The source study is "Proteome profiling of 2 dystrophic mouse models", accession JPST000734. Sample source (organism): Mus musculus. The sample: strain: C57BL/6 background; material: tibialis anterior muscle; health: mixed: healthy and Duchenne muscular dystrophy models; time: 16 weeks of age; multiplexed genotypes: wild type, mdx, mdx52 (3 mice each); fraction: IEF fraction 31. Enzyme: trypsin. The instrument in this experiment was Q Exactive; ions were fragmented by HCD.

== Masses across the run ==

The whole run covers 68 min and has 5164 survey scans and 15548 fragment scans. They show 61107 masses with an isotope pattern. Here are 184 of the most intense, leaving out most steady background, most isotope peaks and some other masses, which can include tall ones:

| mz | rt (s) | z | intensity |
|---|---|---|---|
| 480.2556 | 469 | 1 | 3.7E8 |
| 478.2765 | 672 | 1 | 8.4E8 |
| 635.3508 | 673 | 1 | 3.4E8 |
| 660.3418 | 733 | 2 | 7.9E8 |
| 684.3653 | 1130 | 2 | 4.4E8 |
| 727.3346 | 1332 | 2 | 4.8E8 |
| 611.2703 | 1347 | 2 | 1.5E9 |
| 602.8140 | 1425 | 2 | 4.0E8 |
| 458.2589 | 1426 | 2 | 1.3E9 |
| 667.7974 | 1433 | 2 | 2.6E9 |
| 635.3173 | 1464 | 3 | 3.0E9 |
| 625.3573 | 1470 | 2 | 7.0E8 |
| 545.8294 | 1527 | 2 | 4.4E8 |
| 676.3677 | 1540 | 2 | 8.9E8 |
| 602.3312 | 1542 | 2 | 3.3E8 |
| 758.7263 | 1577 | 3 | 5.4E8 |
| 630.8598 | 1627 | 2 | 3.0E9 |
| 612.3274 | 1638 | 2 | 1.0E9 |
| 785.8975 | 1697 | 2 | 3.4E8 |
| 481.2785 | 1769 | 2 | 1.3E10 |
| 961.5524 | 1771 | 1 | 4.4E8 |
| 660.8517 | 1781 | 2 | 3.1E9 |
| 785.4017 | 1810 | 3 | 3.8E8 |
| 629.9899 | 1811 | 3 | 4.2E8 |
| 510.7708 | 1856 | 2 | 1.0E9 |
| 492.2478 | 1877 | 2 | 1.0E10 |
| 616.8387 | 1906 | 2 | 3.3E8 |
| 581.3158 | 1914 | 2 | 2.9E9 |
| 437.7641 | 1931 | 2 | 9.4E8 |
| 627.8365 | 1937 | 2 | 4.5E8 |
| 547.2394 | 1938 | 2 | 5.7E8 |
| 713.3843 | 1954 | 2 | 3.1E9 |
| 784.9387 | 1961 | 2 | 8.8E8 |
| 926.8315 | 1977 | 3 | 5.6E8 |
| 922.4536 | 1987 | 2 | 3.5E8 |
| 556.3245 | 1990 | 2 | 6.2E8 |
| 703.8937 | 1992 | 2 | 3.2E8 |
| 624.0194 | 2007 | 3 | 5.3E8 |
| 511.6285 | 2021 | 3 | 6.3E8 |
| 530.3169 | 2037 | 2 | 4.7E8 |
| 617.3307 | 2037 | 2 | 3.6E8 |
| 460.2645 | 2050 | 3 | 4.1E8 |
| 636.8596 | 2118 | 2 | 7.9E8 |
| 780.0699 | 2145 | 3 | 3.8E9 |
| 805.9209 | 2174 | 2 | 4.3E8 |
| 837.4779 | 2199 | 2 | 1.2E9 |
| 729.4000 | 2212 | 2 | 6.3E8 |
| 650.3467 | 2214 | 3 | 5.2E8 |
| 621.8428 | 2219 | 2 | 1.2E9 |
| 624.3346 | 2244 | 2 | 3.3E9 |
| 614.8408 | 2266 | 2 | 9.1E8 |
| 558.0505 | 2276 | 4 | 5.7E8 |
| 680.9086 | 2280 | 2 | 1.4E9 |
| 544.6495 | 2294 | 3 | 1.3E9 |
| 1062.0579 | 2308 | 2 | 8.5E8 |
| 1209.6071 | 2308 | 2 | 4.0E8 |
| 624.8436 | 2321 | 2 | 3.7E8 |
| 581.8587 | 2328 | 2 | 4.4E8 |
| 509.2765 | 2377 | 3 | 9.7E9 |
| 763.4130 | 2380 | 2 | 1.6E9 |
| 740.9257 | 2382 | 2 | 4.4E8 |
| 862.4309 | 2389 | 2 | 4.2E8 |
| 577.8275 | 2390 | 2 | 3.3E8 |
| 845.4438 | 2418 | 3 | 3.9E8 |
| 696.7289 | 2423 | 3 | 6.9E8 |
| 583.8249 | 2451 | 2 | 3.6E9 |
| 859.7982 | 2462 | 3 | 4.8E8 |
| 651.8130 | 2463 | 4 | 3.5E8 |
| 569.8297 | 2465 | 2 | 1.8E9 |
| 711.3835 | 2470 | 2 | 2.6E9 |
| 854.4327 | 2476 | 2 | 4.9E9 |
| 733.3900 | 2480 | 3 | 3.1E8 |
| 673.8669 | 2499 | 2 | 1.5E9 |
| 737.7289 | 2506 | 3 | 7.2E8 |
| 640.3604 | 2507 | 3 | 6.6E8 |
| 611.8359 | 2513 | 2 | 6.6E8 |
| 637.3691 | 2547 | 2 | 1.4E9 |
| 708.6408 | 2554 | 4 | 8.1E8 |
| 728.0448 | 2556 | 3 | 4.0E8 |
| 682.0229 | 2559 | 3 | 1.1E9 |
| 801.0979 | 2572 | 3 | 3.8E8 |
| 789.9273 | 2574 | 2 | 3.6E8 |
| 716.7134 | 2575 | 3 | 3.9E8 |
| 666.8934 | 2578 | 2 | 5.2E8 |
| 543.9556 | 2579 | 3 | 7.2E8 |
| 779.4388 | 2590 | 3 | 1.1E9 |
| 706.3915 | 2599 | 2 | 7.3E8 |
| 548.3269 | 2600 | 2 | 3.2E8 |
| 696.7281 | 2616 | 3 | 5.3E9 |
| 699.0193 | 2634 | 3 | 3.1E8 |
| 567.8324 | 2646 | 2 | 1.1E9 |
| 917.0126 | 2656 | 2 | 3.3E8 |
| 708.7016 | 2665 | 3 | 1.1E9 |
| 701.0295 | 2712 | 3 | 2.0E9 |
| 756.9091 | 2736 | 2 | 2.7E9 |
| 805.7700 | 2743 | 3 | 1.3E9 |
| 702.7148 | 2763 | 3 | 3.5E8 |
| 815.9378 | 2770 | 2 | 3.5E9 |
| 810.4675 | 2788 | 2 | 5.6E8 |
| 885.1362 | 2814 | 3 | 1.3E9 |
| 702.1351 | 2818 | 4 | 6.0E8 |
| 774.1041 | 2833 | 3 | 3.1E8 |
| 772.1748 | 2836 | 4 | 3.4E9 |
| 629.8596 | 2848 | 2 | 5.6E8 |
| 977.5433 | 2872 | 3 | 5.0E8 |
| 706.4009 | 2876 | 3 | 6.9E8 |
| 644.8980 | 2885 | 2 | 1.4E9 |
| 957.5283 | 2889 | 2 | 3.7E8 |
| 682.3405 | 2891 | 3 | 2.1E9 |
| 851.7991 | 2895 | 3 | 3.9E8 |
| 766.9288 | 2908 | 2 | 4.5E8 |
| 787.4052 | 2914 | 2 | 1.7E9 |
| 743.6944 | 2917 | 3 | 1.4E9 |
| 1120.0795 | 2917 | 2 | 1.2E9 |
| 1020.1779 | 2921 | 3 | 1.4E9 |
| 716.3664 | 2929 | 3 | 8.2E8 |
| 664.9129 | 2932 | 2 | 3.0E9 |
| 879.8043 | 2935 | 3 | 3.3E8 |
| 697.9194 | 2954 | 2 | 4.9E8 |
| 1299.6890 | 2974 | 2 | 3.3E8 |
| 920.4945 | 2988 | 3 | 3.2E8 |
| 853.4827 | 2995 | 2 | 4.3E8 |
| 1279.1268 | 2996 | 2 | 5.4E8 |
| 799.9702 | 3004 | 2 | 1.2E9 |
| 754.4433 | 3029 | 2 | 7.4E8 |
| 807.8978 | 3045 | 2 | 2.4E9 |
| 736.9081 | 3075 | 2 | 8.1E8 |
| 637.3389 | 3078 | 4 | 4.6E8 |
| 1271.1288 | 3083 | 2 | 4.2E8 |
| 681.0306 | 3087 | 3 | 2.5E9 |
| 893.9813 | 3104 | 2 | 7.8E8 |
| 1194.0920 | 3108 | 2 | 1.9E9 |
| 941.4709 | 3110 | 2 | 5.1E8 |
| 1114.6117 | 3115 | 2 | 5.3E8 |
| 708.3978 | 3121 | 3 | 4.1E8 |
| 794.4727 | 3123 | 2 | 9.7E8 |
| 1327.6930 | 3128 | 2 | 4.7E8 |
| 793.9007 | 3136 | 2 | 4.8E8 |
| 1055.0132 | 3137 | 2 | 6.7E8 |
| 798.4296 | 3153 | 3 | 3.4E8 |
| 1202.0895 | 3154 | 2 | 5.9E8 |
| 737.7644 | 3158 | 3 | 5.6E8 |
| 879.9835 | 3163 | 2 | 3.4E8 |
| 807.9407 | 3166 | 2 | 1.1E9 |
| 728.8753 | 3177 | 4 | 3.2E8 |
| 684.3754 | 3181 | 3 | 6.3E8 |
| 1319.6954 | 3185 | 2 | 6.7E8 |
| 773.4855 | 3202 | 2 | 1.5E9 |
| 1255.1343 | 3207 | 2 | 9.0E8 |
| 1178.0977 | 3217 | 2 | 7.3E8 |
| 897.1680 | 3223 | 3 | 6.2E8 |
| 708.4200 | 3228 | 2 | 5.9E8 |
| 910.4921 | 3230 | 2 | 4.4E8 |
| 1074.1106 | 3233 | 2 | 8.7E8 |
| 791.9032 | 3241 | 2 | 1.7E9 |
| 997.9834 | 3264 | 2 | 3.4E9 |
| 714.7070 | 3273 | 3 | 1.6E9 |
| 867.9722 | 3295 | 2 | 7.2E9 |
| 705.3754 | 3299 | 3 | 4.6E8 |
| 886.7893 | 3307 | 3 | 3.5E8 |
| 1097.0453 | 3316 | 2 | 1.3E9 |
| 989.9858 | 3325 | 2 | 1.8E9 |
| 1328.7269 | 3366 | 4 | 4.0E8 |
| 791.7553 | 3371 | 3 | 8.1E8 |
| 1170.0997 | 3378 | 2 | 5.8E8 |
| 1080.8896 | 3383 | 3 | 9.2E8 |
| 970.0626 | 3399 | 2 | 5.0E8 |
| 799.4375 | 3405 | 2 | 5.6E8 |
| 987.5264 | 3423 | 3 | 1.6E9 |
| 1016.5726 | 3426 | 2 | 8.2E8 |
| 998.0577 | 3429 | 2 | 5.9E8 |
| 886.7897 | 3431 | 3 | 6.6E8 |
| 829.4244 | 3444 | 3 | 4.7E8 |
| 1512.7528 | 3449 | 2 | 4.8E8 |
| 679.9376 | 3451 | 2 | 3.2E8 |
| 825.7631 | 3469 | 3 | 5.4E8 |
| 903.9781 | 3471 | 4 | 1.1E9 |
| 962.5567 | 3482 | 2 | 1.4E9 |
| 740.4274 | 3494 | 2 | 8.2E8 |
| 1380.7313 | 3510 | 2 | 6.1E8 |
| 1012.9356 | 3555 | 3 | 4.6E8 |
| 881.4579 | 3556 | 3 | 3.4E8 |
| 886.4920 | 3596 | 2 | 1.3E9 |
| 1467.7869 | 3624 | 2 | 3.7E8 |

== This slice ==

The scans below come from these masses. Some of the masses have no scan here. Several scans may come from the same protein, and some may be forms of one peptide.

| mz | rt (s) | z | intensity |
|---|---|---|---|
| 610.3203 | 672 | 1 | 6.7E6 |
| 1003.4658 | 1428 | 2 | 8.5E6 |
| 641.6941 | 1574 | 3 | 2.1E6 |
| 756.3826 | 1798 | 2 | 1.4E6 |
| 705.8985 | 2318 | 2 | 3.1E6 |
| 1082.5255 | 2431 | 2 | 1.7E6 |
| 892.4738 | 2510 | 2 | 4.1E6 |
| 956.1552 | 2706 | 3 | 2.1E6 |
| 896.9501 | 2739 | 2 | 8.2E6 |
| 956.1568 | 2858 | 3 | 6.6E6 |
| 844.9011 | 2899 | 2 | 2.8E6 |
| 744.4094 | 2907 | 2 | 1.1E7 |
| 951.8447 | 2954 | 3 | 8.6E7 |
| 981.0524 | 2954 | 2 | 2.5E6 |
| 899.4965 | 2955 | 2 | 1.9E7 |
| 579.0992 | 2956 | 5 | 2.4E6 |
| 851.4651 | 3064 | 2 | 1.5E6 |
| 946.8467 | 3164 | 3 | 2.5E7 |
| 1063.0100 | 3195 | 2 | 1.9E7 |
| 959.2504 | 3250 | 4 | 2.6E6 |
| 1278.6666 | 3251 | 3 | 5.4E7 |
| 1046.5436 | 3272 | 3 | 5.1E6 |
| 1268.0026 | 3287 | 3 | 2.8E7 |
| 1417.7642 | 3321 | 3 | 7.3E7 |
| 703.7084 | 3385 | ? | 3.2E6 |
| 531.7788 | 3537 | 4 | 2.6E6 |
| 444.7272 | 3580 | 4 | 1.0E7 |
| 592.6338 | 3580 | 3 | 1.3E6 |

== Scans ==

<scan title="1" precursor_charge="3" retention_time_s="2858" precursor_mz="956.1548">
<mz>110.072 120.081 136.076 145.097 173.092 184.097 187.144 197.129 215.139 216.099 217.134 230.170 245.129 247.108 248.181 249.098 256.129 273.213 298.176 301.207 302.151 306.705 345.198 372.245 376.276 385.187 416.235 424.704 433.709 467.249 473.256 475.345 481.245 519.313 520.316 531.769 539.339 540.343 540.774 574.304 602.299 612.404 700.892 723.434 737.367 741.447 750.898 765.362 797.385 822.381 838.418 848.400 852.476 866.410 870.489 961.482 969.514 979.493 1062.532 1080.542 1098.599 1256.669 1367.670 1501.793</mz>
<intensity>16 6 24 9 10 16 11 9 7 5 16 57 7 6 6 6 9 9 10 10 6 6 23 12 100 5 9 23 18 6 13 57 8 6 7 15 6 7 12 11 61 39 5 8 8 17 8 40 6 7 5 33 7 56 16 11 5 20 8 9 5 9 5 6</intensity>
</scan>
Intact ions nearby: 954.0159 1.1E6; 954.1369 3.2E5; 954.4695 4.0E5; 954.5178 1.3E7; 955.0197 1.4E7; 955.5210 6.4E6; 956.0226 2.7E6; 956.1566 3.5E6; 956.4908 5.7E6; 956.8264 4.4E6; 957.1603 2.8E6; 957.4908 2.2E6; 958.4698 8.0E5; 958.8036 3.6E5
Hits: {"(+229.16)-DAGEYTITATNPFGTK(+100.02)EEHVK(+229.16)": 0.90}
Assigned peaks: 376.28 y1 | 475.35 y2 | 612.40 y3 | 306.71 y3++ | 741.45 y4 | 870.49 y5 | 1098.60 y6 | 1256.67 y8 | 750.90 y10++ | 345.20 b1 | 416.24 b2 | 473.26 b3 | 602.30 b4 | 765.36 b5 | 866.41 b6 | 979.49 b7 | 1080.54 b8 | 723.43 y4-H2O | 852.48 y5-H2O | 848.40 b6-H2O | 961.48 b7-H2O | 1062.53 b8-H2O | 574.30 a4 | 737.37 a5 | 838.42 a6 | 145.10 internal TA-CO | 173.09 internal TA | 187.14 internal TI-CO | 197.13 internal TI-H2O | 215.14 internal TI | 216.10 internal TN | 217.13 internal PF-CO | 245.13 internal PF | 302.15 internal PFG | 110.07 immonium H | 120.08 immonium F | 136.08 immonium Y | 230.17 whole tag

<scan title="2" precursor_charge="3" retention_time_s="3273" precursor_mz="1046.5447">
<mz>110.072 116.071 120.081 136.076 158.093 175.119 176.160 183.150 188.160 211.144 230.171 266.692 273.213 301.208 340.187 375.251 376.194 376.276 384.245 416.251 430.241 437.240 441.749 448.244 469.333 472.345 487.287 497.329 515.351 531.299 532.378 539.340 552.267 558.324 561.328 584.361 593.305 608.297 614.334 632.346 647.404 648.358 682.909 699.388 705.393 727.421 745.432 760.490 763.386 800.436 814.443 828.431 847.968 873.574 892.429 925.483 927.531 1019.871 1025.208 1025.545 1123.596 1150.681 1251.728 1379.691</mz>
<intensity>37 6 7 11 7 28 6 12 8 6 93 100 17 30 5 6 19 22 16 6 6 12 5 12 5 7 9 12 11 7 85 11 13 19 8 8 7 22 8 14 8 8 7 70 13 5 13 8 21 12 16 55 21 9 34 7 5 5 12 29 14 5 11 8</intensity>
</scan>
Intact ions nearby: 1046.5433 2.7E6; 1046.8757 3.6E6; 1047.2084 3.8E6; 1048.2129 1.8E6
Hits: {"(+229.16)-MLSW(+15.99)EPPLEDGGSEITNYIIDK(+229.16)R": 0.75, "(+229.16)-M(+15.99)LSWEPPLEDGGSEITNYIIDK(+229.16)R": 0.25}
The fragments leave the site open.
Assigned peaks, assuming the first: 175.12 y1 | 532.38 y2 | 266.69 y2++ | 647.40 y3 | 760.49 y4 | 873.57 y5 | 1150.68 y7 | 1251.73 y8 | 682.91 y9++ | 847.97 y13++ | 1123.60 y18++ | 561.33 b3 | 158.09 y1-NH3 | 515.35 y2-NH3 | 340.19 internal PLE | 437.24 internal EPPL | 552.27 internal PPLED | 136.08 immonium Y | 230.17 whole tag

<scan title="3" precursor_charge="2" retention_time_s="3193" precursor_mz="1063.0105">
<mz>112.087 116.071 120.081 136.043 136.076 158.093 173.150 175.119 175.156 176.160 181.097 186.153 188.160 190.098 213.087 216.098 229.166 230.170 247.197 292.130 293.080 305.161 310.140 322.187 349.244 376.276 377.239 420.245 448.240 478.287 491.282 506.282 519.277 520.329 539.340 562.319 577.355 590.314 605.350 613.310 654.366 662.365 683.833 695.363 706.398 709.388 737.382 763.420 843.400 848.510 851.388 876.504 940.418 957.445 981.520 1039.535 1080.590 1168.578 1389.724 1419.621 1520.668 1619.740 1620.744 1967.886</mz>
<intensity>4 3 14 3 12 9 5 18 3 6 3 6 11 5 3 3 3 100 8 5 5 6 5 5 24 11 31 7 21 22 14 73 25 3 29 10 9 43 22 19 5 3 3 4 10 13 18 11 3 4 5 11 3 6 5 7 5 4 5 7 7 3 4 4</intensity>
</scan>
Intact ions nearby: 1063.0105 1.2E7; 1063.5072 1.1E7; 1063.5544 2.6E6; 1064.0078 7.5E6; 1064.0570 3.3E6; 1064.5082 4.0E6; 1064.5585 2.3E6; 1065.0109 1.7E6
Hits: {"(+229.16)-FEVTGLM(+31.99)ENTEYQFR": 0.90}
Assigned peaks: 175.12 y1 | 322.19 y2 | 613.31 y4 | 843.40 y6 | 957.45 y7 | 1419.62 y11 | 1520.67 y12 | 1619.74 y13 | 377.24 b1 | 506.28 b2 | 605.35 b3 | 706.40 b4 | 763.42 b5 | 876.50 b6 | 1039.54 b7 | 1168.58 b8 | 158.09 y1-NH3 | 305.16 y2-NH3 | 940.42 y7-NH3 | 349.24 a1 | 478.29 a2 | 577.36 a3 | 848.51 a6 | 216.10 internal NT | 292.13 internal YQ | 293.08 internal M(+31.99)E | 112.09 immonium R-NH3 | 120.08 immonium F | 136.08 immonium Y | 230.17 whole tag | 1620.74 y13 isotope

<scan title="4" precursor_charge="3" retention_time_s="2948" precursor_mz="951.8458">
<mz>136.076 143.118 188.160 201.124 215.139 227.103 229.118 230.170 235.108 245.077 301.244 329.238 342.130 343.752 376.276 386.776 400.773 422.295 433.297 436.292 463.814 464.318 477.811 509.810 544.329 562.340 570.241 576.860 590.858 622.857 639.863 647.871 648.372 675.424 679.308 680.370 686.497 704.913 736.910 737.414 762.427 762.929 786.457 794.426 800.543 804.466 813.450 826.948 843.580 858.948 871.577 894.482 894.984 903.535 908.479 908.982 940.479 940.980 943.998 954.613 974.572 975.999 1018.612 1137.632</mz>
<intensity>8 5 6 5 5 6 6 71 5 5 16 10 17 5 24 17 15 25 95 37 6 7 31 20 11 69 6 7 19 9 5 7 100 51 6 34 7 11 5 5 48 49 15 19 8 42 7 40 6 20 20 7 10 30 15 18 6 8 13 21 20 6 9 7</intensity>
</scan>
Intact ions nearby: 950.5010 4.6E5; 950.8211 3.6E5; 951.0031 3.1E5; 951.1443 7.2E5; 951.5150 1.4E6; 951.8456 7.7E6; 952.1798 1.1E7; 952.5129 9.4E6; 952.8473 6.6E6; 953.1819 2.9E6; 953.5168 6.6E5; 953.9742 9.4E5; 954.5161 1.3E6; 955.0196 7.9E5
Hits: {"(+229.16)-VK(+229.16)NAM(+15.99)PEDIDEYAVEIEGK(+229.16)": 0.99}
Assigned peaks: 376.28 y1 | 433.30 y2 | 562.34 y3 | 675.42 y4 | 804.47 y5 | 903.54 y6 | 974.57 y7 | 1137.63 y8 | 329.24 b1 | 686.50 b2 | 343.75 b2++ | 800.54 b3 | 400.77 b3++ | 871.58 b4 | 436.29 b4++ | 1018.61 b5 | 509.81 b5++ | 622.86 b7++ | 680.37 b8++ | 736.91 b9++ | 794.43 b10++ | 858.95 b11++ | 940.48 b12++ | 976.00 b13++ | 544.33 y3-H2O | 786.46 y5-H2O | 954.61 b5-CH4SO | 301.24 a1 | 843.58 a4 | 201.12 internal DI-CO | 227.10 internal PE | 229.12 internal DI | 235.11 internal YA | 245.08 internal ED | 342.13 internal PED | 570.24 internal PEDID | 136.08 immonium Y | 230.17 whole tag | 737.41 b9++ isotope | 940.98 b12++ isotope

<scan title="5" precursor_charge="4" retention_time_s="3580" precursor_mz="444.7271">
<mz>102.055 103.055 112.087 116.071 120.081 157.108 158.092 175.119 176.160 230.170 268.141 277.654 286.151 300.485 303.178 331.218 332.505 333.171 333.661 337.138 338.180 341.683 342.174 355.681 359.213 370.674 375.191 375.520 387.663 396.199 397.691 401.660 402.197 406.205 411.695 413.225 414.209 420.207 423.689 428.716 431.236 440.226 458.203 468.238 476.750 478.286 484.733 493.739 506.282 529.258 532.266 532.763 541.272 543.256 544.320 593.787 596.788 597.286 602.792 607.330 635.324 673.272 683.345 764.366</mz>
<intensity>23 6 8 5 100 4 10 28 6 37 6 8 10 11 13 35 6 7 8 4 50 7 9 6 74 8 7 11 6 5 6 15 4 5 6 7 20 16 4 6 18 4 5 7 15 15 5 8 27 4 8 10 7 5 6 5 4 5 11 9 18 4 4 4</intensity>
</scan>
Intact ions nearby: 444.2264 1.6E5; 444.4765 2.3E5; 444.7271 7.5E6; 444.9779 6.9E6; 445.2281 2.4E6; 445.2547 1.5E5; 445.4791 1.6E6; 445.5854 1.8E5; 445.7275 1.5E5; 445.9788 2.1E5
Hits: {"(+229.16)-EFEELVAFIQQR + a calcium ion in place of two protons (+37.947 Da) (site open)": 0.90}
Assigned peaks: 175.12 y1 | 303.18 y2 | 431.24 y3 | 544.32 y4 | 359.21 b1 | 506.28 b2 | 673.27 b3 | 157.11 y1-H2O | 158.09 y1-NH3 | 286.15 y2-NH3 | 413.23 y3-H2O | 414.21 y3-NH3 | 331.22 a1 | 478.29 a2 | 440.23 prec-H2O++++ | 102.06 immonium E | 112.09 immonium R-NH3 | 120.08 immonium F | 230.17 whole tag

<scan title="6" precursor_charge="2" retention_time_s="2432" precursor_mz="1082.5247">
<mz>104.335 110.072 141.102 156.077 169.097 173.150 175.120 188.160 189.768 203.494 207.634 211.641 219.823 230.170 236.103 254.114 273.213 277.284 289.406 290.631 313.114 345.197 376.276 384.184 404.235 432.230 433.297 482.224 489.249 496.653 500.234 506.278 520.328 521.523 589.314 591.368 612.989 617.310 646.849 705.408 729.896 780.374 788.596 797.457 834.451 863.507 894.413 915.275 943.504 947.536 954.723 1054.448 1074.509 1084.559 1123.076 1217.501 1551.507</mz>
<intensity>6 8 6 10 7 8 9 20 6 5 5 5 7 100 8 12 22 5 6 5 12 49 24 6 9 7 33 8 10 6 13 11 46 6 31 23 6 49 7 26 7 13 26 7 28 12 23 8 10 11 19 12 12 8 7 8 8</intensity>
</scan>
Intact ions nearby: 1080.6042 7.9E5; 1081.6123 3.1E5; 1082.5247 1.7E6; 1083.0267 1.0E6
Hits: {"(+229.16)-DSGQYNC(+57.02)YIENASGK(+229.16)": 0.99}
Assigned peaks: 376.28 y1 | 433.30 y2 | 520.33 y3 | 591.37 y4 | 705.41 y5 | 834.45 y6 | 947.54 y7 | 345.20 b1 | 432.23 b2 | 489.25 b3 | 617.31 b4 | 780.37 b5 | 894.41 b6 | 1054.45 b7 | 1217.50 b8 | 404.24 a2 | 589.31 a4 | 230.17 whole tag

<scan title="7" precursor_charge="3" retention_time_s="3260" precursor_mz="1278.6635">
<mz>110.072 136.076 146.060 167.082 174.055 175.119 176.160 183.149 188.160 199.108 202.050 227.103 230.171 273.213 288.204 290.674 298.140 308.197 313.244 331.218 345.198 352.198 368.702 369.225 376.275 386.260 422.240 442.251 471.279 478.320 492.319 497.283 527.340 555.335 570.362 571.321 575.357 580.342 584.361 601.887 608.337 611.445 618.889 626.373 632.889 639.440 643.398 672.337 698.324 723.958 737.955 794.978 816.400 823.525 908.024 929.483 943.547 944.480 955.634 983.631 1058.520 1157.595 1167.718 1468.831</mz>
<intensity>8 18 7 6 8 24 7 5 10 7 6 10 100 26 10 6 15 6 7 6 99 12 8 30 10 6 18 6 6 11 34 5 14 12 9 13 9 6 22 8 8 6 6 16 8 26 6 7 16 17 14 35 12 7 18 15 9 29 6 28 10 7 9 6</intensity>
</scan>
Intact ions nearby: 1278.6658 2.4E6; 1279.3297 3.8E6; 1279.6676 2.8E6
Hits: {"(+229.16)-DPIAK(+229.16)PSPPINPEAIDTTC(+57.02)NSVELTW(+31.99)QPPR": 0.90}
Assigned peaks: 175.12 y1 | 369.23 y3 | 497.28 y4 | 816.40 y6 | 929.48 y7 | 1058.52 y8 | 1157.60 y9 | 345.20 b1 | 442.25 b2 | 555.34 b3 | 626.37 b4 | 983.63 b5 | 492.32 b5++ | 1167.72 b7 | 584.36 b7++ | 632.89 b8++ | 737.96 b10++ | 794.98 b11++ | 908.02 b13++ | 943.55 b14++ | 352.20 y3-NH3 | 698.32 y5-NH3 | 575.36 b7-H2O++ | 527.34 a3 | 955.63 a5 | 199.11 internal PE-CO | 227.10 internal PE | 298.14 internal PEA | 308.20 internal PPI | 422.24 internal PPIN | 639.44 internal PIAK(+229.16) | 823.53 internal PIAK(+229.16)PS | 230.17 whole tag

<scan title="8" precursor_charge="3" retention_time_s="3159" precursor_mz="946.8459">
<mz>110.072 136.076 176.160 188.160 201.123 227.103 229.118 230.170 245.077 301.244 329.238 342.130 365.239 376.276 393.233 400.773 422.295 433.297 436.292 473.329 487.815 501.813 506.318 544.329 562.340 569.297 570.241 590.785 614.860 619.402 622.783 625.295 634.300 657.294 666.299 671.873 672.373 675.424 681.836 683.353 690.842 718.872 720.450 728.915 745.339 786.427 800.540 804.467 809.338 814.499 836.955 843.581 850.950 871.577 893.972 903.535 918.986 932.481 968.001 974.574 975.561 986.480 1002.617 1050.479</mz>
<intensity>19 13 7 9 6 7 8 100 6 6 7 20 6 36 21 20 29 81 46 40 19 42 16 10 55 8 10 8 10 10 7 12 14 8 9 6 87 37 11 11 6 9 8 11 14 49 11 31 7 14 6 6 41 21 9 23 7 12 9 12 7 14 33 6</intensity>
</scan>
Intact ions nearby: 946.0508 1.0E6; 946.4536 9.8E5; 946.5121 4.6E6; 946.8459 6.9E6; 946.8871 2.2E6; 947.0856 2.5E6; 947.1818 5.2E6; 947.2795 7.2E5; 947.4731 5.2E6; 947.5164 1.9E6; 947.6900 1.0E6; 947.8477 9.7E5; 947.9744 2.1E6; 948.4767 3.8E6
Hits: {"(+229.16)-VK(+229.16)NAMPEDIDEYAVEIEGK(+229.16) with an M+1 precursor": 0.99}
Assigned peaks: 376.28 y1 | 433.30 y2 | 562.34 y3 | 675.42 y4 | 804.47 y5 | 903.54 y6 | 974.57 y7 | 329.24 b1 | 800.54 b3 | 400.77 b3++ | 871.58 b4 | 436.29 b4++ | 1002.62 b5 | 501.81 b5++ | 614.86 b7++ | 672.37 b8++ | 728.92 b9++ | 786.43 b10++ | 850.95 b11++ | 932.48 b12++ | 968.00 b13++ | 544.33 y3-H2O | 301.24 a1 | 843.58 a4 | 201.12 internal DI-CO | 227.10 internal PE | 229.12 internal DI | 245.08 internal ED | 342.13 internal PED | 570.24 internal PEDID | 136.08 immonium Y | 230.17 whole tag

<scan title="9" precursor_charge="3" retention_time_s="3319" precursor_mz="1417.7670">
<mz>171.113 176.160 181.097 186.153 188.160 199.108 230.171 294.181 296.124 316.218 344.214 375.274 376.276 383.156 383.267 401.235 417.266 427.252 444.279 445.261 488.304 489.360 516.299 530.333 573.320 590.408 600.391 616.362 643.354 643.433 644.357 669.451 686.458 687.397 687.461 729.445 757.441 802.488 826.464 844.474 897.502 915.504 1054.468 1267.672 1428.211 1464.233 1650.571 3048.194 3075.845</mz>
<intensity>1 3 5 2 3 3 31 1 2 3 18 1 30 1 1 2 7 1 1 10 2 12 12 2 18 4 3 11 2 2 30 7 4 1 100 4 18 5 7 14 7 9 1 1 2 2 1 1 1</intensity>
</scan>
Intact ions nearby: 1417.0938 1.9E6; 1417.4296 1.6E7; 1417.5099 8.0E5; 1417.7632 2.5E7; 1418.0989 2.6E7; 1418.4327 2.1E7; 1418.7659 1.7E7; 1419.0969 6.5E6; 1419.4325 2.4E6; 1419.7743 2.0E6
Hits: {"(+229.16)-NTAGAISAPSESTGTIIC(+57.02)K(+229.16)DEYEAPTIVLDPTIK(+229.16) with an M+1 precursor": 0.90}
Assigned peaks: 376.28 y1 | 489.36 y2 | 590.41 y3 | 687.46 y4 | 802.49 y5 | 344.21 b1 | 445.26 b2 | 516.30 b3 | 573.32 b4 | 644.36 b5 | 757.44 b6 | 844.47 b7 | 915.50 b8 | 669.45 y4-H2O | 427.25 b2-H2O | 826.46 b7-H2O | 897.50 b8-H2O | 316.22 a1 | 417.27 a2 | 488.30 a3 | 616.36 a5 | 729.45 a6 | 171.11 internal PT-CO | 181.10 internal PT-H2O | 199.11 internal PT | 230.17 whole tag

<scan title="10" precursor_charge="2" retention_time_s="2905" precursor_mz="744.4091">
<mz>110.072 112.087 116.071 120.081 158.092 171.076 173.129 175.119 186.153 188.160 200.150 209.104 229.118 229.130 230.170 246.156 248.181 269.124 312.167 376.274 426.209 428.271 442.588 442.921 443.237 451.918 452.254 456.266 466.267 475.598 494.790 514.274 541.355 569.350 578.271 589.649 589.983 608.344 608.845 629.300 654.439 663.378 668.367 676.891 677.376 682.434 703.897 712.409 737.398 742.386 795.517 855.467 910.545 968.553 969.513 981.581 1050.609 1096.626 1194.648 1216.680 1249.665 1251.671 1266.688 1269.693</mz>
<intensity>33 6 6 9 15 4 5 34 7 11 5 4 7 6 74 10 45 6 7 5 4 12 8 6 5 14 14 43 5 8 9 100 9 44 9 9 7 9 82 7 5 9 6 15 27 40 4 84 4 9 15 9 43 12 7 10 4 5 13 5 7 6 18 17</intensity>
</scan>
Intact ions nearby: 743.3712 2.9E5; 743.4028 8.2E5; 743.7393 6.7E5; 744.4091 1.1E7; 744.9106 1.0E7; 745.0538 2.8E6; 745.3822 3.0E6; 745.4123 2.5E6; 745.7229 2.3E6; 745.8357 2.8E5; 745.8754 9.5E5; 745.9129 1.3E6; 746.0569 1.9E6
Hits: {"(+229.16)-PELILDANM(+15.99)AR": 0.99}
Assigned peaks: 175.12 y1 | 246.16 y2 | 578.27 y5 | 456.27 b2 | 569.35 b3 | 682.43 b4 | 795.52 b5 | 910.55 b6 | 981.58 b7 | 158.09 y1-NH3 | 229.13 y2-NH3 | 443.24 y4-CH4SO | 514.27 y5-CH4SO | 629.30 y6-CH4SO | 742.39 y7-CH4SO | 855.47 y8-CH4SO | 968.55 y9-CH4SO | 428.27 a2 | 541.36 a3 | 654.44 a4 | 712.41 prec-CH4SO++ | 112.09 immonium R-NH3 | 230.17 whole tag

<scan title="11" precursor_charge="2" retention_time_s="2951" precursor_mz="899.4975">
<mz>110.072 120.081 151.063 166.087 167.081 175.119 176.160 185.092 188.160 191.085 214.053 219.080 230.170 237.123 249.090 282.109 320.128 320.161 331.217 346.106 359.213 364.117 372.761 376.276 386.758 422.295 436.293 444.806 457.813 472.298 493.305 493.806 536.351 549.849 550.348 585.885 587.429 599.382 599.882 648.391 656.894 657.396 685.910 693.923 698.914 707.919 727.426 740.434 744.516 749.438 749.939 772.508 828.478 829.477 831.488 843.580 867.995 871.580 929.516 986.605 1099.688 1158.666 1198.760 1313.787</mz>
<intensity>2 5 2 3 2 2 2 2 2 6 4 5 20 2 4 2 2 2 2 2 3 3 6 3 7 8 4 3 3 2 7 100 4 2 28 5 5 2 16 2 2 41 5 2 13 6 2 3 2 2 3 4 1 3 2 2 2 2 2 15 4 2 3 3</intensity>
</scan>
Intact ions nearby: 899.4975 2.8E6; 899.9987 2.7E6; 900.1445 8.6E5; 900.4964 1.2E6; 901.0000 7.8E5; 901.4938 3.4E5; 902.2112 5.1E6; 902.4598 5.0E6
Hits: {"(+229.16)-K(+229.16)GQVDLVDTM(+15.99)AF": 0.99}
Assigned peaks: 166.09 y1 | 237.12 y2 | 587.43 b1 | 772.51 b3 | 871.58 b4 | 986.61 b5 | 1099.69 b6 | 550.35 b6++ | 1198.76 b7 | 599.88 b7++ | 1313.79 b8 | 657.40 b8++ | 707.92 b9++ | 320.16 y3-CH4SO | 648.39 b8-H2O++ | 698.91 b9-H2O++ | 744.52 a3 | 843.58 a4 | 320.13 internal TM(+15.99)A | 346.11 internal DTM(+15.99)-H2O | 364.12 internal DTM(+15.99) | 120.08 immonium F | 230.17 whole tag

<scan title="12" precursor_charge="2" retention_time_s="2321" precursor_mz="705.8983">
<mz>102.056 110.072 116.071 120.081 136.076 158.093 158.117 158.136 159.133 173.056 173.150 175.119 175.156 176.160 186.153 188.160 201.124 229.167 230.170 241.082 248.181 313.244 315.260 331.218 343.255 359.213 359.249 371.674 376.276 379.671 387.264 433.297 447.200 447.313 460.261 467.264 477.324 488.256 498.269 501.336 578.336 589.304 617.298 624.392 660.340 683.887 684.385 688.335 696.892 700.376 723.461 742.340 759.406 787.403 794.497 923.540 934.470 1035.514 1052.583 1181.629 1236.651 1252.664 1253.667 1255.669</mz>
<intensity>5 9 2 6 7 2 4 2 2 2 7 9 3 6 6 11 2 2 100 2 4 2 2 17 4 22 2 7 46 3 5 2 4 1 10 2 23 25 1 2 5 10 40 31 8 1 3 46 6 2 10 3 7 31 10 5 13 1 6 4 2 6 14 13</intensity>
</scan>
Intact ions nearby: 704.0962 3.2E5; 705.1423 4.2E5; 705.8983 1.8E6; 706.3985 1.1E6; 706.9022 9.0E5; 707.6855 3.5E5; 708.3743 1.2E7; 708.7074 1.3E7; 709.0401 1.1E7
Hits: {"(+229.16)-EEEAVFTK(+229.16)": 0.99}
Assigned peaks: 376.28 y1 | 477.32 y2 | 624.39 y3 | 723.46 y4 | 794.50 y5 | 923.54 y6 | 1052.58 y7 | 359.21 b1 | 488.26 b2 | 617.30 b3 | 688.34 b4 | 787.40 b5 | 934.47 b6 | 1035.51 b7 | 359.25 y1-NH3 | 331.22 a1 | 460.26 a2 | 589.30 a3 | 660.34 a4 | 759.41 a5 | 696.89 prec-H2O++ | 102.06 immonium E | 120.08 immonium F | 230.17 whole tag

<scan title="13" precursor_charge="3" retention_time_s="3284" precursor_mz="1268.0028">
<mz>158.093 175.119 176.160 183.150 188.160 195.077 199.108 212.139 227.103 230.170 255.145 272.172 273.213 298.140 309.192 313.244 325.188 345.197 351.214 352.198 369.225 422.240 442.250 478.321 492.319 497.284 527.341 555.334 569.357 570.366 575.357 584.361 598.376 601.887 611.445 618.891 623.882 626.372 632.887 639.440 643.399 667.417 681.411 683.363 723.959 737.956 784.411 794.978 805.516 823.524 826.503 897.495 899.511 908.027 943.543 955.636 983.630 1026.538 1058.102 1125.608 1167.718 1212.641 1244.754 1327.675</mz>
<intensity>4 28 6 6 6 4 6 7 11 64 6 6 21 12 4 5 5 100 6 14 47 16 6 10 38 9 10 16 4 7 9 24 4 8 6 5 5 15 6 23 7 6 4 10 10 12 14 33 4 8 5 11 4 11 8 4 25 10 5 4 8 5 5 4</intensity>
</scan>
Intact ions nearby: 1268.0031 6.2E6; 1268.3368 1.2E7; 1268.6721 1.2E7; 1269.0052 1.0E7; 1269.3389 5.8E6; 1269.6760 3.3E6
Relative to scan 7, this peptide measures about 31.98 Da lighter. Recurring here: that scan's b8++, b10++, b11++, b13++, b14++, y1, y3 and y4. Moved by the same mass: scan 7's y6 to 784.41, y7 to 897.50, y8 to 1026.54, y9 to 1125.61.
Hits: {"(+229.16)-DPIAK(+229.16)PSPPINPEAIDTTC(+57.02)NSVELTWQPPR": 0.99}
Assigned peaks: 175.12 y1 | 272.17 y2 | 369.23 y3 | 497.28 y4 | 683.36 y5 | 784.41 y6 | 897.50 y7 | 1026.54 y8 | 1125.61 y9 | 1212.64 y10 | 345.20 b1 | 442.25 b2 | 555.33 b3 | 626.37 b4 | 983.63 b5 | 492.32 b5++ | 1167.72 b7 | 584.36 b7++ | 632.89 b8++ | 681.41 b9++ | 737.96 b10++ | 794.98 b11++ | 908.03 b13++ | 943.54 b14++ | 158.09 y1-NH3 | 255.15 y2-NH3 | 351.21 y3-H2O | 352.20 y3-NH3 | 575.36 b7-H2O++ | 623.88 b8-H2O++ | 899.51 b13-NH3++ | 527.34 a3 | 598.38 a4 | 955.64 a5 | 199.11 internal PE-CO | 227.10 internal PE | 298.14 internal PEA | 325.19 internal PIN | 422.24 internal PPIN | 639.44 internal PIAK(+229.16) | 823.52 internal PIAK(+229.16)PS | 230.17 whole tag

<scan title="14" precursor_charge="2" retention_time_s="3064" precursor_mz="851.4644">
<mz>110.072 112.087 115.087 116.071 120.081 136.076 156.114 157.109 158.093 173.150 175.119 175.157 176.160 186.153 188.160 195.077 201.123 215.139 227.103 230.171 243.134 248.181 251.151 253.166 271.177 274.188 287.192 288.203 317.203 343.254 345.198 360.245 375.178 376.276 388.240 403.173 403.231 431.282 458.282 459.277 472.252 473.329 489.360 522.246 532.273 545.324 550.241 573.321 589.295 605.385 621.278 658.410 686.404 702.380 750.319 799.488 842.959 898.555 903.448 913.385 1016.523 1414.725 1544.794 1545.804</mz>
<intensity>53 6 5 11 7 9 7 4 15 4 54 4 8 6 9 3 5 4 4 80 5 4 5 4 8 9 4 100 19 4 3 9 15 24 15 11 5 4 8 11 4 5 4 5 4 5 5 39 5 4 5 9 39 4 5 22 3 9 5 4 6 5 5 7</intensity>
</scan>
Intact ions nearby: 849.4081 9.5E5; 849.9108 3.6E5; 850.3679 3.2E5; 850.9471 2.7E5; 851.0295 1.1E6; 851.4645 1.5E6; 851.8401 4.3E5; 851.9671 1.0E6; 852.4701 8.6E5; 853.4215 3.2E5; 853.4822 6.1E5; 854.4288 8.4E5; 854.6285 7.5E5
Hits: {"(+229.16)-SAANLIVE(+14.02)EEDLR": 0.45, "(+229.16)-SAANLIVEE(+14.02)EDLR": 0.45, "anything else": 0.10}
The fragments leave the site open.
Assigned peaks, assuming the first: 175.12 y1 | 288.20 y2 | 403.23 y3 | 532.27 y4 | 903.45 y7 | 1016.52 y8 | 317.20 b1 | 388.24 b2 | 459.28 b3 | 573.32 b4 | 686.40 b5 | 799.49 b6 | 898.56 b7 | 1414.73 b11 | 157.11 y1-H2O | 158.09 y1-NH3 | 271.18 y2-NH3 | 360.25 a2 | 431.28 a3 | 545.32 a4 | 658.41 a5 | 842.96 prec-NH3++ | 215.14 internal VE(+14.02)-CO | 243.13 internal VE(+14.02) | 112.09 immonium R-NH3 | 230.17 whole tag

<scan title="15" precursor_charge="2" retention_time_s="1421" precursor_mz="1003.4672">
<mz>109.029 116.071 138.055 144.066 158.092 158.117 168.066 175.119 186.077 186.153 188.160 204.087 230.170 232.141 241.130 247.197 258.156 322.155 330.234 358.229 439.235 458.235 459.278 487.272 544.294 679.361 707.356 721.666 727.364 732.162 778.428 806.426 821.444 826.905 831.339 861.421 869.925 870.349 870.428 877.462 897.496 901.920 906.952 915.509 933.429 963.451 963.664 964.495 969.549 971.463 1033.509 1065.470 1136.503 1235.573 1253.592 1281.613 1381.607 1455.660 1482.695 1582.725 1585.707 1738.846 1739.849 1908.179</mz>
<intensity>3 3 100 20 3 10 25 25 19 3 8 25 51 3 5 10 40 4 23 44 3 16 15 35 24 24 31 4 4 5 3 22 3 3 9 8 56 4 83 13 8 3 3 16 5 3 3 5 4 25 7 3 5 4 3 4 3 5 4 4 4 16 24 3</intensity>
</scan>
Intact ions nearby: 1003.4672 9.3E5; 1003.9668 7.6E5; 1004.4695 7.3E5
Hits: {"(+229.16)-QEGYVASSTEAEM(+15.99)R plus O-linked sugar of composition HexNAc1 (+203.079 Da), site not determined": 0.90}
Assigned peaks: 175.12 y1 | 322.16 y2 | 358.23 b1 | 487.27 b2 | 544.29 b3 | 707.36 b4 | 806.43 b5 | 877.46 b6 | 964.50 b7 | 1281.61 b10 | 158.09 y1-NH3 | 258.16 y2-CH4SO | 458.24 y4-CH4SO | 933.43 y9-CH4SO | 1033.51 b8-H2O | 330.23 a1 | 459.28 a2 | 679.36 a4 | 778.43 a5 | 138.06 HexNAc fragment | 144.07 HexNAc fragment | 168.07 HexNAc-2H2O | 186.08 HexNAc-H2O | 204.09 HexNAc | 901.92 Y0++ | 971.46 prec-CH4SO++ | 230.17 whole tag

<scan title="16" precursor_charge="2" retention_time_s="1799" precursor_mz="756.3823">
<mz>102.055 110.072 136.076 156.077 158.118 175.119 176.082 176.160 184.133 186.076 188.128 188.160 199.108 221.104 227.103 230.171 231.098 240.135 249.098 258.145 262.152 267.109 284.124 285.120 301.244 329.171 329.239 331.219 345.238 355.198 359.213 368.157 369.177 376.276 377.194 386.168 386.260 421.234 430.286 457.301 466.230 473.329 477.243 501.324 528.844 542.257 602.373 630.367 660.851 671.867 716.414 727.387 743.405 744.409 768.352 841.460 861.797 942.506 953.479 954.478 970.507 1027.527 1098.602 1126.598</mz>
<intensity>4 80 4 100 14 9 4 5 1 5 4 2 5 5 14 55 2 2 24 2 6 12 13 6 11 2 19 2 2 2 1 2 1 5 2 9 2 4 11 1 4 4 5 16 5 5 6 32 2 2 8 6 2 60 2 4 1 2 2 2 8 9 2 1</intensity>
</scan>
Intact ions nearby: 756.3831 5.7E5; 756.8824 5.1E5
Hits: {"(+229.16)-VTAENPEGVTEH": 0.99}
Assigned peaks: 156.08 y1 | 285.12 y2 | 386.17 y3 | 542.26 y5 | 768.35 y7 | 329.24 b1 | 430.29 b2 | 501.32 b3 | 630.37 b4 | 744.41 b5 | 841.46 b6 | 970.51 b7 | 1027.53 b8 | 1126.60 b9 | 267.11 y2-H2O | 368.16 y3-H2O | 727.39 b5-NH3 | 953.48 b7-NH3 | 301.24 a1 | 473.33 a3 | 602.37 a4 | 716.41 a5 | 942.51 a7 | 1098.60 a9 | 199.11 internal PE-CO | 227.10 internal PE | 231.10 internal TE | 240.14 internal GVT-H2O | 258.15 internal GVT | 284.12 internal PEG | 102.06 immonium E | 110.07 immonium H | 230.17 whole tag | 954.48 b7-NH3 isotope

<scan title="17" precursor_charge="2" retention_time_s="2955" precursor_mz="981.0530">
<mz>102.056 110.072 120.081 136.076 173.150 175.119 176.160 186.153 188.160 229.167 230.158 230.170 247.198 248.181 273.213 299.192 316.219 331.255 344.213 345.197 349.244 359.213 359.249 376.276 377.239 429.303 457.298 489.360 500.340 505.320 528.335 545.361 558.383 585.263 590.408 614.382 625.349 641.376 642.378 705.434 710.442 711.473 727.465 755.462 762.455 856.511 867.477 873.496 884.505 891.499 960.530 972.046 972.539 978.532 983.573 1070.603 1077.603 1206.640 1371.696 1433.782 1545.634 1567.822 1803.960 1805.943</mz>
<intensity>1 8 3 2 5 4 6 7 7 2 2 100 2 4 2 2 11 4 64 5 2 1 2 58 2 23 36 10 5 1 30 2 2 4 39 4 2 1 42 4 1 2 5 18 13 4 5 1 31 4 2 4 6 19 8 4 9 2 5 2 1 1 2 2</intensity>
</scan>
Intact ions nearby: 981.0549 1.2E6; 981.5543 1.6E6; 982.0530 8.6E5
Hits: {"(+229.16)-NLANLEVSEGDTIK(+229.16)": 0.99}
Assigned peaks: 376.28 y1 | 489.36 y2 | 590.41 y3 | 705.43 y4 | 762.46 y5 | 891.50 y6 | 978.53 y7 | 1077.60 y8 | 1206.64 y9 | 1433.78 y11 | 344.21 b1 | 457.30 b2 | 528.34 b3 | 642.38 b4 | 755.46 b5 | 884.51 b6 | 983.57 b7 | 1070.60 b8 | 1371.70 b11 | 359.25 y1-NH3 | 873.50 y6-H2O | 625.35 b4-NH3 | 867.48 b6-NH3 | 1567.82 b13-H2O | 316.22 a1 | 429.30 a2 | 500.34 a3 | 614.38 a4 | 727.47 a5 | 856.51 a6 | 972.05 prec-H2O++ | 972.54 prec-NH3++ | 102.06 immonium E | 230.17 whole tag

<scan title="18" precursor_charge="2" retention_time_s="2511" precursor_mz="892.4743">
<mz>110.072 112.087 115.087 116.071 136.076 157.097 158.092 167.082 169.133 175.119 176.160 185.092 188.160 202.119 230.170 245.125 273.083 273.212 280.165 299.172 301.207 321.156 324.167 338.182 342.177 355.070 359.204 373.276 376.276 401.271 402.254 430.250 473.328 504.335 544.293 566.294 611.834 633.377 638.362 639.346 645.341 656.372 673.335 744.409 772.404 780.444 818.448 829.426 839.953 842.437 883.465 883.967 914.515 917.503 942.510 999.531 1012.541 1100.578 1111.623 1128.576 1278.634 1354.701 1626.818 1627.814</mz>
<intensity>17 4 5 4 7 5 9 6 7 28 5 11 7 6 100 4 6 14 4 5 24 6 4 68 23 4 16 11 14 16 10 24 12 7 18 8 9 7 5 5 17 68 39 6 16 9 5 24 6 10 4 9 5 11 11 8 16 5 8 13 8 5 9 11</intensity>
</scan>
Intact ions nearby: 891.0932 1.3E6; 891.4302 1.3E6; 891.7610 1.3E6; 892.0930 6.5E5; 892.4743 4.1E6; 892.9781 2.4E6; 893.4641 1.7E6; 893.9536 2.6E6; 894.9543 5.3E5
Hits: {"(+229.16)-AENEVGIGEPSLPSR": 0.99}
Assigned peaks: 175.12 y1 | 359.20 y3 | 656.37 y6 | 842.44 y8 | 1012.54 y10 | 1354.70 y13 | 301.21 b1 | 430.25 b2 | 544.29 b3 | 673.34 b4 | 772.40 b5 | 829.43 b6 | 942.51 b7 | 999.53 b8 | 1128.58 b9 | 158.09 y1-NH3 | 245.13 y2-NH3 | 342.18 y3-NH3 | 638.36 y6-H2O | 639.35 y6-NH3 | 273.21 a1 | 402.25 a2 | 645.34 a4 | 744.41 a5 | 914.52 a7 | 1100.58 a9 | 883.47 prec-H2O++ | 883.97 prec-NH3++ | 157.10 internal VG | 167.08 internal PS-H2O | 185.09 internal PS | 112.09 immonium R-NH3 | 230.17 whole tag

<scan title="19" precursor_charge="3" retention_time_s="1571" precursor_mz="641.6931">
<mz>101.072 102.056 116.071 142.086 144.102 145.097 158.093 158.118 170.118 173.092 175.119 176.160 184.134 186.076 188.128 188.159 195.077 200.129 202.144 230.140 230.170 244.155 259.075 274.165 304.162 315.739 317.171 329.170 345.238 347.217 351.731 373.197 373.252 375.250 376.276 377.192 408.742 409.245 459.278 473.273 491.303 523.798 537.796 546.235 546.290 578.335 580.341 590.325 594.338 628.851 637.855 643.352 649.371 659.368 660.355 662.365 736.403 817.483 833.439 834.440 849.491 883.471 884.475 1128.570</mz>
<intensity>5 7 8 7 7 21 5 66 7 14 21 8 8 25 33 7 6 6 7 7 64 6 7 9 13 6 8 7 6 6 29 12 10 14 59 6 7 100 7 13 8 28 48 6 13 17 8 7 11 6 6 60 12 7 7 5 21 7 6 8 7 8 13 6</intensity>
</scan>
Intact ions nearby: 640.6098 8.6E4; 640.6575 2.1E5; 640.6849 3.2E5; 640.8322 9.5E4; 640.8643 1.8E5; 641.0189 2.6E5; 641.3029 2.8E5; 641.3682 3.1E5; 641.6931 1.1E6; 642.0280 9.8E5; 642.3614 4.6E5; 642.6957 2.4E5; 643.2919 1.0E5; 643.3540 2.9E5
Hits: {"(+229.16)-K(+229.16)DDQEISASDK(+229.16)": 0.99}
Assigned peaks: 376.28 y1 | 491.30 y2 | 578.34 y3 | 649.37 y4 | 736.40 y5 | 849.49 y6 | 351.73 b2++ | 817.48 b3 | 409.25 b3++ | 473.27 b4++ | 537.80 b5++ | 594.34 b6++ | 637.86 b7++ | 628.85 b7-H2O++ | 101.07 immonium Q | 102.06 immonium E | 230.17 whole tag

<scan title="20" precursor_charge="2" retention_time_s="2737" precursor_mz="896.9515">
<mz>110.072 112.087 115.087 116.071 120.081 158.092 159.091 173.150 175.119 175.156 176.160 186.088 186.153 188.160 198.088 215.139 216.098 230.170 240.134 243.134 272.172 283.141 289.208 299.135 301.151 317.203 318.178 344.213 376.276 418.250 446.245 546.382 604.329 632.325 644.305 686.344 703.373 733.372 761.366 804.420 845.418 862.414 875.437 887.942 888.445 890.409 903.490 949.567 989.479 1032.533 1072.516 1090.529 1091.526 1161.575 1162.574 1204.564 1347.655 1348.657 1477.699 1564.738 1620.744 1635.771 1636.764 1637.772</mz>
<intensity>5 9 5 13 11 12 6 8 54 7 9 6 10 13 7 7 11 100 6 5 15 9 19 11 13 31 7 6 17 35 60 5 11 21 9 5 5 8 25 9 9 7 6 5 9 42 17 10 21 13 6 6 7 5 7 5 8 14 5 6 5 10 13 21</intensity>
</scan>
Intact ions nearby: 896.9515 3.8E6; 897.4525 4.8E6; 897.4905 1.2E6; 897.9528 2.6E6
Hits: {"(+229.16)-SEWEEVTNTAVE(+14.02)R": 0.90}
Assigned peaks: 175.12 y1 | 318.18 y2 | 703.37 y6 | 804.42 y7 | 903.49 y8 | 1032.53 y9 | 1161.58 y10 | 1347.66 y11 | 317.20 b1 | 446.25 b2 | 632.33 b3 | 761.37 b4 | 890.41 b5 | 989.48 b6 | 1090.53 b7 | 1204.56 b8 | 158.09 y1-NH3 | 301.15 y2-NH3 | 686.34 y6-NH3 | 1072.52 b7-H2O | 289.21 a1 | 418.25 a2 | 604.33 a3 | 733.37 a4 | 862.41 a5 | 887.94 prec-H2O++ | 888.45 prec-NH3++ | 198.09 internal TN-H2O | 215.14 internal VE(+14.02)-CO | 216.10 internal TN | 243.13 internal VE(+14.02) | 112.09 immonium R-NH3 | 159.09 immonium W | 230.17 whole tag | 1091.53 b7 isotope | 1162.57 y10 isotope

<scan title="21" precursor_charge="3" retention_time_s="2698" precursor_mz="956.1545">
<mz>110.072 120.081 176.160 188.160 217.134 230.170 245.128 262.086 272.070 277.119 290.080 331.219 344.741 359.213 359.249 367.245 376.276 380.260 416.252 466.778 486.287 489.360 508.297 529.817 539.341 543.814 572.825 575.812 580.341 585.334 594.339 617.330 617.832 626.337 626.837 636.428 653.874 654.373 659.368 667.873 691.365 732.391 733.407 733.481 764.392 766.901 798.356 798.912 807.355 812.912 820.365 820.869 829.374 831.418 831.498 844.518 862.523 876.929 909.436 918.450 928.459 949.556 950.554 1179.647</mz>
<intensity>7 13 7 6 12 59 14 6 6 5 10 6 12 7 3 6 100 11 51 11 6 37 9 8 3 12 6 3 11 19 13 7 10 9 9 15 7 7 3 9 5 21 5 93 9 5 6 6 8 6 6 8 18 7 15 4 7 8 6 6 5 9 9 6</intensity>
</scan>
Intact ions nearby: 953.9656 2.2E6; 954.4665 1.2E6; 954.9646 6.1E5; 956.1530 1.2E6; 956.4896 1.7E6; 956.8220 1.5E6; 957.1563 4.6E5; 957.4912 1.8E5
Hits: {"(+229.16)-EK(+229.16)DTM(+15.99)ATFEC(+57.02)ETSEPFIK(+229.16)": 0.99}
Assigned peaks: 376.28 y1 | 489.36 y2 | 636.43 y3 | 733.48 y4 | 367.25 y4++ | 862.52 y5 | 949.56 y6 | 1179.65 y8 | 359.21 b1 | 831.50 b3 | 416.25 b3++ | 466.78 b4++ | 575.81 b6++ | 626.34 b7++ | 764.39 b9++ | 359.25 y1-NH3 | 844.52 y5-H2O | 617.33 b7-H2O++ | 331.22 a1 | 217.13 internal PF-CO | 245.13 internal PF | 262.09 internal EC(+57.02)-CO | 272.07 internal EC(+57.02)-H2O | 277.12 internal FE | 290.08 internal EC(+57.02) | 120.08 immonium F | 230.17 whole tag | 617.83 b7-H2O++ isotope | 626.84 b7++ isotope | 950.55 y6 isotope

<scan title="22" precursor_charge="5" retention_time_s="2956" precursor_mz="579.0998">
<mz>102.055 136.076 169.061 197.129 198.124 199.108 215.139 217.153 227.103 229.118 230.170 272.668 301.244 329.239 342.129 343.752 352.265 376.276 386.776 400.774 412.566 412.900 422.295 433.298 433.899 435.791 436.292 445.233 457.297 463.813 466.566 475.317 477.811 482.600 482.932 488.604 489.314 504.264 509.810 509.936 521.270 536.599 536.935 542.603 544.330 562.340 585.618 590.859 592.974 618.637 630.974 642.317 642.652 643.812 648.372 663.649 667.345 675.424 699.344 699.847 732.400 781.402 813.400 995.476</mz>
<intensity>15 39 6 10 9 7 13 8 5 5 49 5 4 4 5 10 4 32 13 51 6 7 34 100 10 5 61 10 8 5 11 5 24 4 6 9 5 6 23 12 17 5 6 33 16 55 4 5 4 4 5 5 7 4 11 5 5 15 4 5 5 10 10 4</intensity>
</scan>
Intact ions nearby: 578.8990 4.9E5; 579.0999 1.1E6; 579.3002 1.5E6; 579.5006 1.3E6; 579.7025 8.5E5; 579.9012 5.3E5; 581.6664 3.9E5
Relative to scan 4, this peptide measures about 37.95 Da heavier. Shared peaks include that scan's b2++, b3++, b4++, b5++, y1, y2, y3 and y4. Moved by the same mass, divided by the ion's charge: scan 4's b10++ to 813.40.
Hits: {"(+229.16)-VK(+229.16)NAM(+15.99)PEDIDEYAVEIEGK(+229.16) + a calcium ion in place of two protons (+37.947 Da) (site open)": 0.90}
Assigned peaks: 376.28 y1 | 433.30 y2 | 217.15 y2++ | 562.34 y3 | 675.42 y4 | 329.24 b1 | 343.75 b2++ | 400.77 b3++ | 436.29 b4++ | 509.81 b5++ | 813.40 b10++ | 544.33 y3-H2O | 272.67 y3-H2O++ | 301.24 a1 | 199.11 internal PE-CO | 227.10 internal PE | 229.12 internal DI | 342.13 internal PED | 102.06 immonium E | 136.08 immonium Y | 230.17 whole tag

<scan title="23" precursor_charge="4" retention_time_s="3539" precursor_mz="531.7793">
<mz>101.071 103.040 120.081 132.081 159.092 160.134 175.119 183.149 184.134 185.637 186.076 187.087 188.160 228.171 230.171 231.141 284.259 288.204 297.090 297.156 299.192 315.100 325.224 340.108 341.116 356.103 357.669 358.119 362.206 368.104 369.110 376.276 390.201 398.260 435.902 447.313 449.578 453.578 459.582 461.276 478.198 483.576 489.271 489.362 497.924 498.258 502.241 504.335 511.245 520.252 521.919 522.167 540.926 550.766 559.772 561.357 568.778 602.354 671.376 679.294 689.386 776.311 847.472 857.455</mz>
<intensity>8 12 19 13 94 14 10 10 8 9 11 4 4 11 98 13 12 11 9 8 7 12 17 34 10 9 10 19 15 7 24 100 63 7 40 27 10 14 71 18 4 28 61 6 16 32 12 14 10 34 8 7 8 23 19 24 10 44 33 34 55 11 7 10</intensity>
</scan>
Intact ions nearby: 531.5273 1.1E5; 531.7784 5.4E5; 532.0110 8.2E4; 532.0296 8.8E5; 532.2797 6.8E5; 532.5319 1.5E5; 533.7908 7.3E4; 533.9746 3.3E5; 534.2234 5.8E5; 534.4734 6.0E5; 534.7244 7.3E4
Hits: {"(+229.16)-C(+57.02)VLSWLPPLDDGGAK(+229.16) with a calcium ion in place of two protons (+37.947 Da) (unlocalised)": 0.90}
Assigned peaks: 376.28 y1 | 447.31 y2 | 504.34 y3 | 561.36 y4 | 357.67 y5++ | 520.25 y8++ | 568.78 y9++ | 390.20 b1 | 489.27 b2 | 602.35 b3 | 689.39 b4 | 511.25 y8-H2O++ | 559.77 y9-H2O++ | 671.38 b4-H2O | 857.46 b5-H2O | 362.21 a1 | 461.28 a2 | 159.09 immonium W | 230.17 whole tag

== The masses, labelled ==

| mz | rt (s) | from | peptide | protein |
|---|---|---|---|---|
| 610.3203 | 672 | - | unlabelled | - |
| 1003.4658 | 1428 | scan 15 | (+229.16)-QEGYVASSTEAEM(+15.99)R with O-linked sugar of composition HexNAc1 (+203.079 Da) (unlocalised) | Ttn |
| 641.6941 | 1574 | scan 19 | (+229.16)-K(+229.16)DDQEISASDK(+229.16) | Ttn |
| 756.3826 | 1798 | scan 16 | (+229.16)-VTAENPEGVTEH | Ttn |
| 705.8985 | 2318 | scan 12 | (+229.16)-EEEAVFTK(+229.16) | Ttn |
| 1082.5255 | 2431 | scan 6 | (+229.16)-DSGQYNC(+57.02)YIENASGK(+229.16) | Ttn |
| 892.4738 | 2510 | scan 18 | (+229.16)-AENEVGIGEPSLPSR | Ttn |
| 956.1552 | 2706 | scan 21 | (+229.16)-EK(+229.16)DTM(+15.99)ATFEC(+57.02)ETSEPFIK(+229.16) | Ttn |
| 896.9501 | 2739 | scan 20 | (+229.16)-SEWEEVTNTAVE(+14.02)R | Ttn |
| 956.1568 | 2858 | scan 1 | (+229.16)-DAGEYTITATNPFGTK(+100.02)EEHVK(+229.16) | Ttn |
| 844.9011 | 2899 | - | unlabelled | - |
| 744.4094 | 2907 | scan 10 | (+229.16)-PELILDANM(+15.99)AR | Ttn |
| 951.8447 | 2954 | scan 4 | (+229.16)-VK(+229.16)NAM(+15.99)PEDIDEYAVEIEGK(+229.16) | Ttn |
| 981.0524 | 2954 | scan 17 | (+229.16)-NLANLEVSEGDTIK(+229.16) | Ttn |
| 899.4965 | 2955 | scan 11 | (+229.16)-K(+229.16)GQVDLVDTM(+15.99)AF | Ttn |
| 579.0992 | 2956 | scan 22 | (+229.16)-VK(+229.16)NAM(+15.99)PEDIDEYAVEIEGK(+229.16) + a calcium ion in place of two protons (+37.947 Da) (site open) | Ttn |
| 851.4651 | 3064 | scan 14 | (+229.16)-SAANLIVE(+14.02)EEDLR (site uncertain) | Ttn |
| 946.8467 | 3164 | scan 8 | (+229.16)-VK(+229.16)NAMPEDIDEYAVEIEGK(+229.16) with an M+1 precursor | Ttn |
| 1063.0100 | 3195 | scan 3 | (+229.16)-FEVTGLM(+31.99)ENTEYQFR | Ttn |
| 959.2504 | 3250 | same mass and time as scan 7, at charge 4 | (+229.16)-DPIAK(+229.16)PSPPINPEAIDTTC(+57.02)NSVELTW(+31.99)QPPR | Ttn |
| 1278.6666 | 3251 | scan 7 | (+229.16)-DPIAK(+229.16)PSPPINPEAIDTTC(+57.02)NSVELTW(+31.99)QPPR | Ttn |
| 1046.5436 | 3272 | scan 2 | (+229.16)-MLSW(+15.99)EPPLEDGGSEITNYIIDK(+229.16)R (site uncertain) | Ttn |
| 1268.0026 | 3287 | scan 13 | (+229.16)-DPIAK(+229.16)PSPPINPEAIDTTC(+57.02)NSVELTWQPPR | Ttn |
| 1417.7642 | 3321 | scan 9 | (+229.16)-NTAGAISAPSESTGTIIC(+57.02)K(+229.16)DEYEAPTIVLDPTIK(+229.16) with an M+1 precursor | Ttn |
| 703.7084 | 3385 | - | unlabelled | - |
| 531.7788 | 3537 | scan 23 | (+229.16)-C(+57.02)VLSWLPPLDDGGAK(+229.16) plus a calcium ion in place of two protons (+37.947 Da), site not determined | Ttn |
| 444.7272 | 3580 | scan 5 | (+229.16)-EFEELVAFIQQR with a calcium ion in place of two protons (+37.947 Da) (unlocalised) | Ttn |
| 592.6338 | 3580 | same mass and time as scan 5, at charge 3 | (+229.16)-EFEELVAFIQQR and a calcium ion in place of two protons (+37.947 Da), position not fixed by the fragments | Ttn |

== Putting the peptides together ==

- Scans 1, 2, 3, 4, 5, 6, 7, 8, 9, 10, 11, 12, 13, 14, 15, 16, 17, 18, 19, 20, 21, 22 and 23: 20 peptides of Titin (Ttn, A2ASS6). These scans cover residues 346-359, 1918-1929, 2193-2210, 5598-5608, 8822-8836, 9526-9537, 13155-13173, 14249-14270, 14512-14524, 17333-17345, 18897-18926, 19005-19015, 20261-20275, 20440-20451, 21195-21217, 21438-21452, 22141-22174, 22235-22255 and 23361-23375 of its 35213 residues.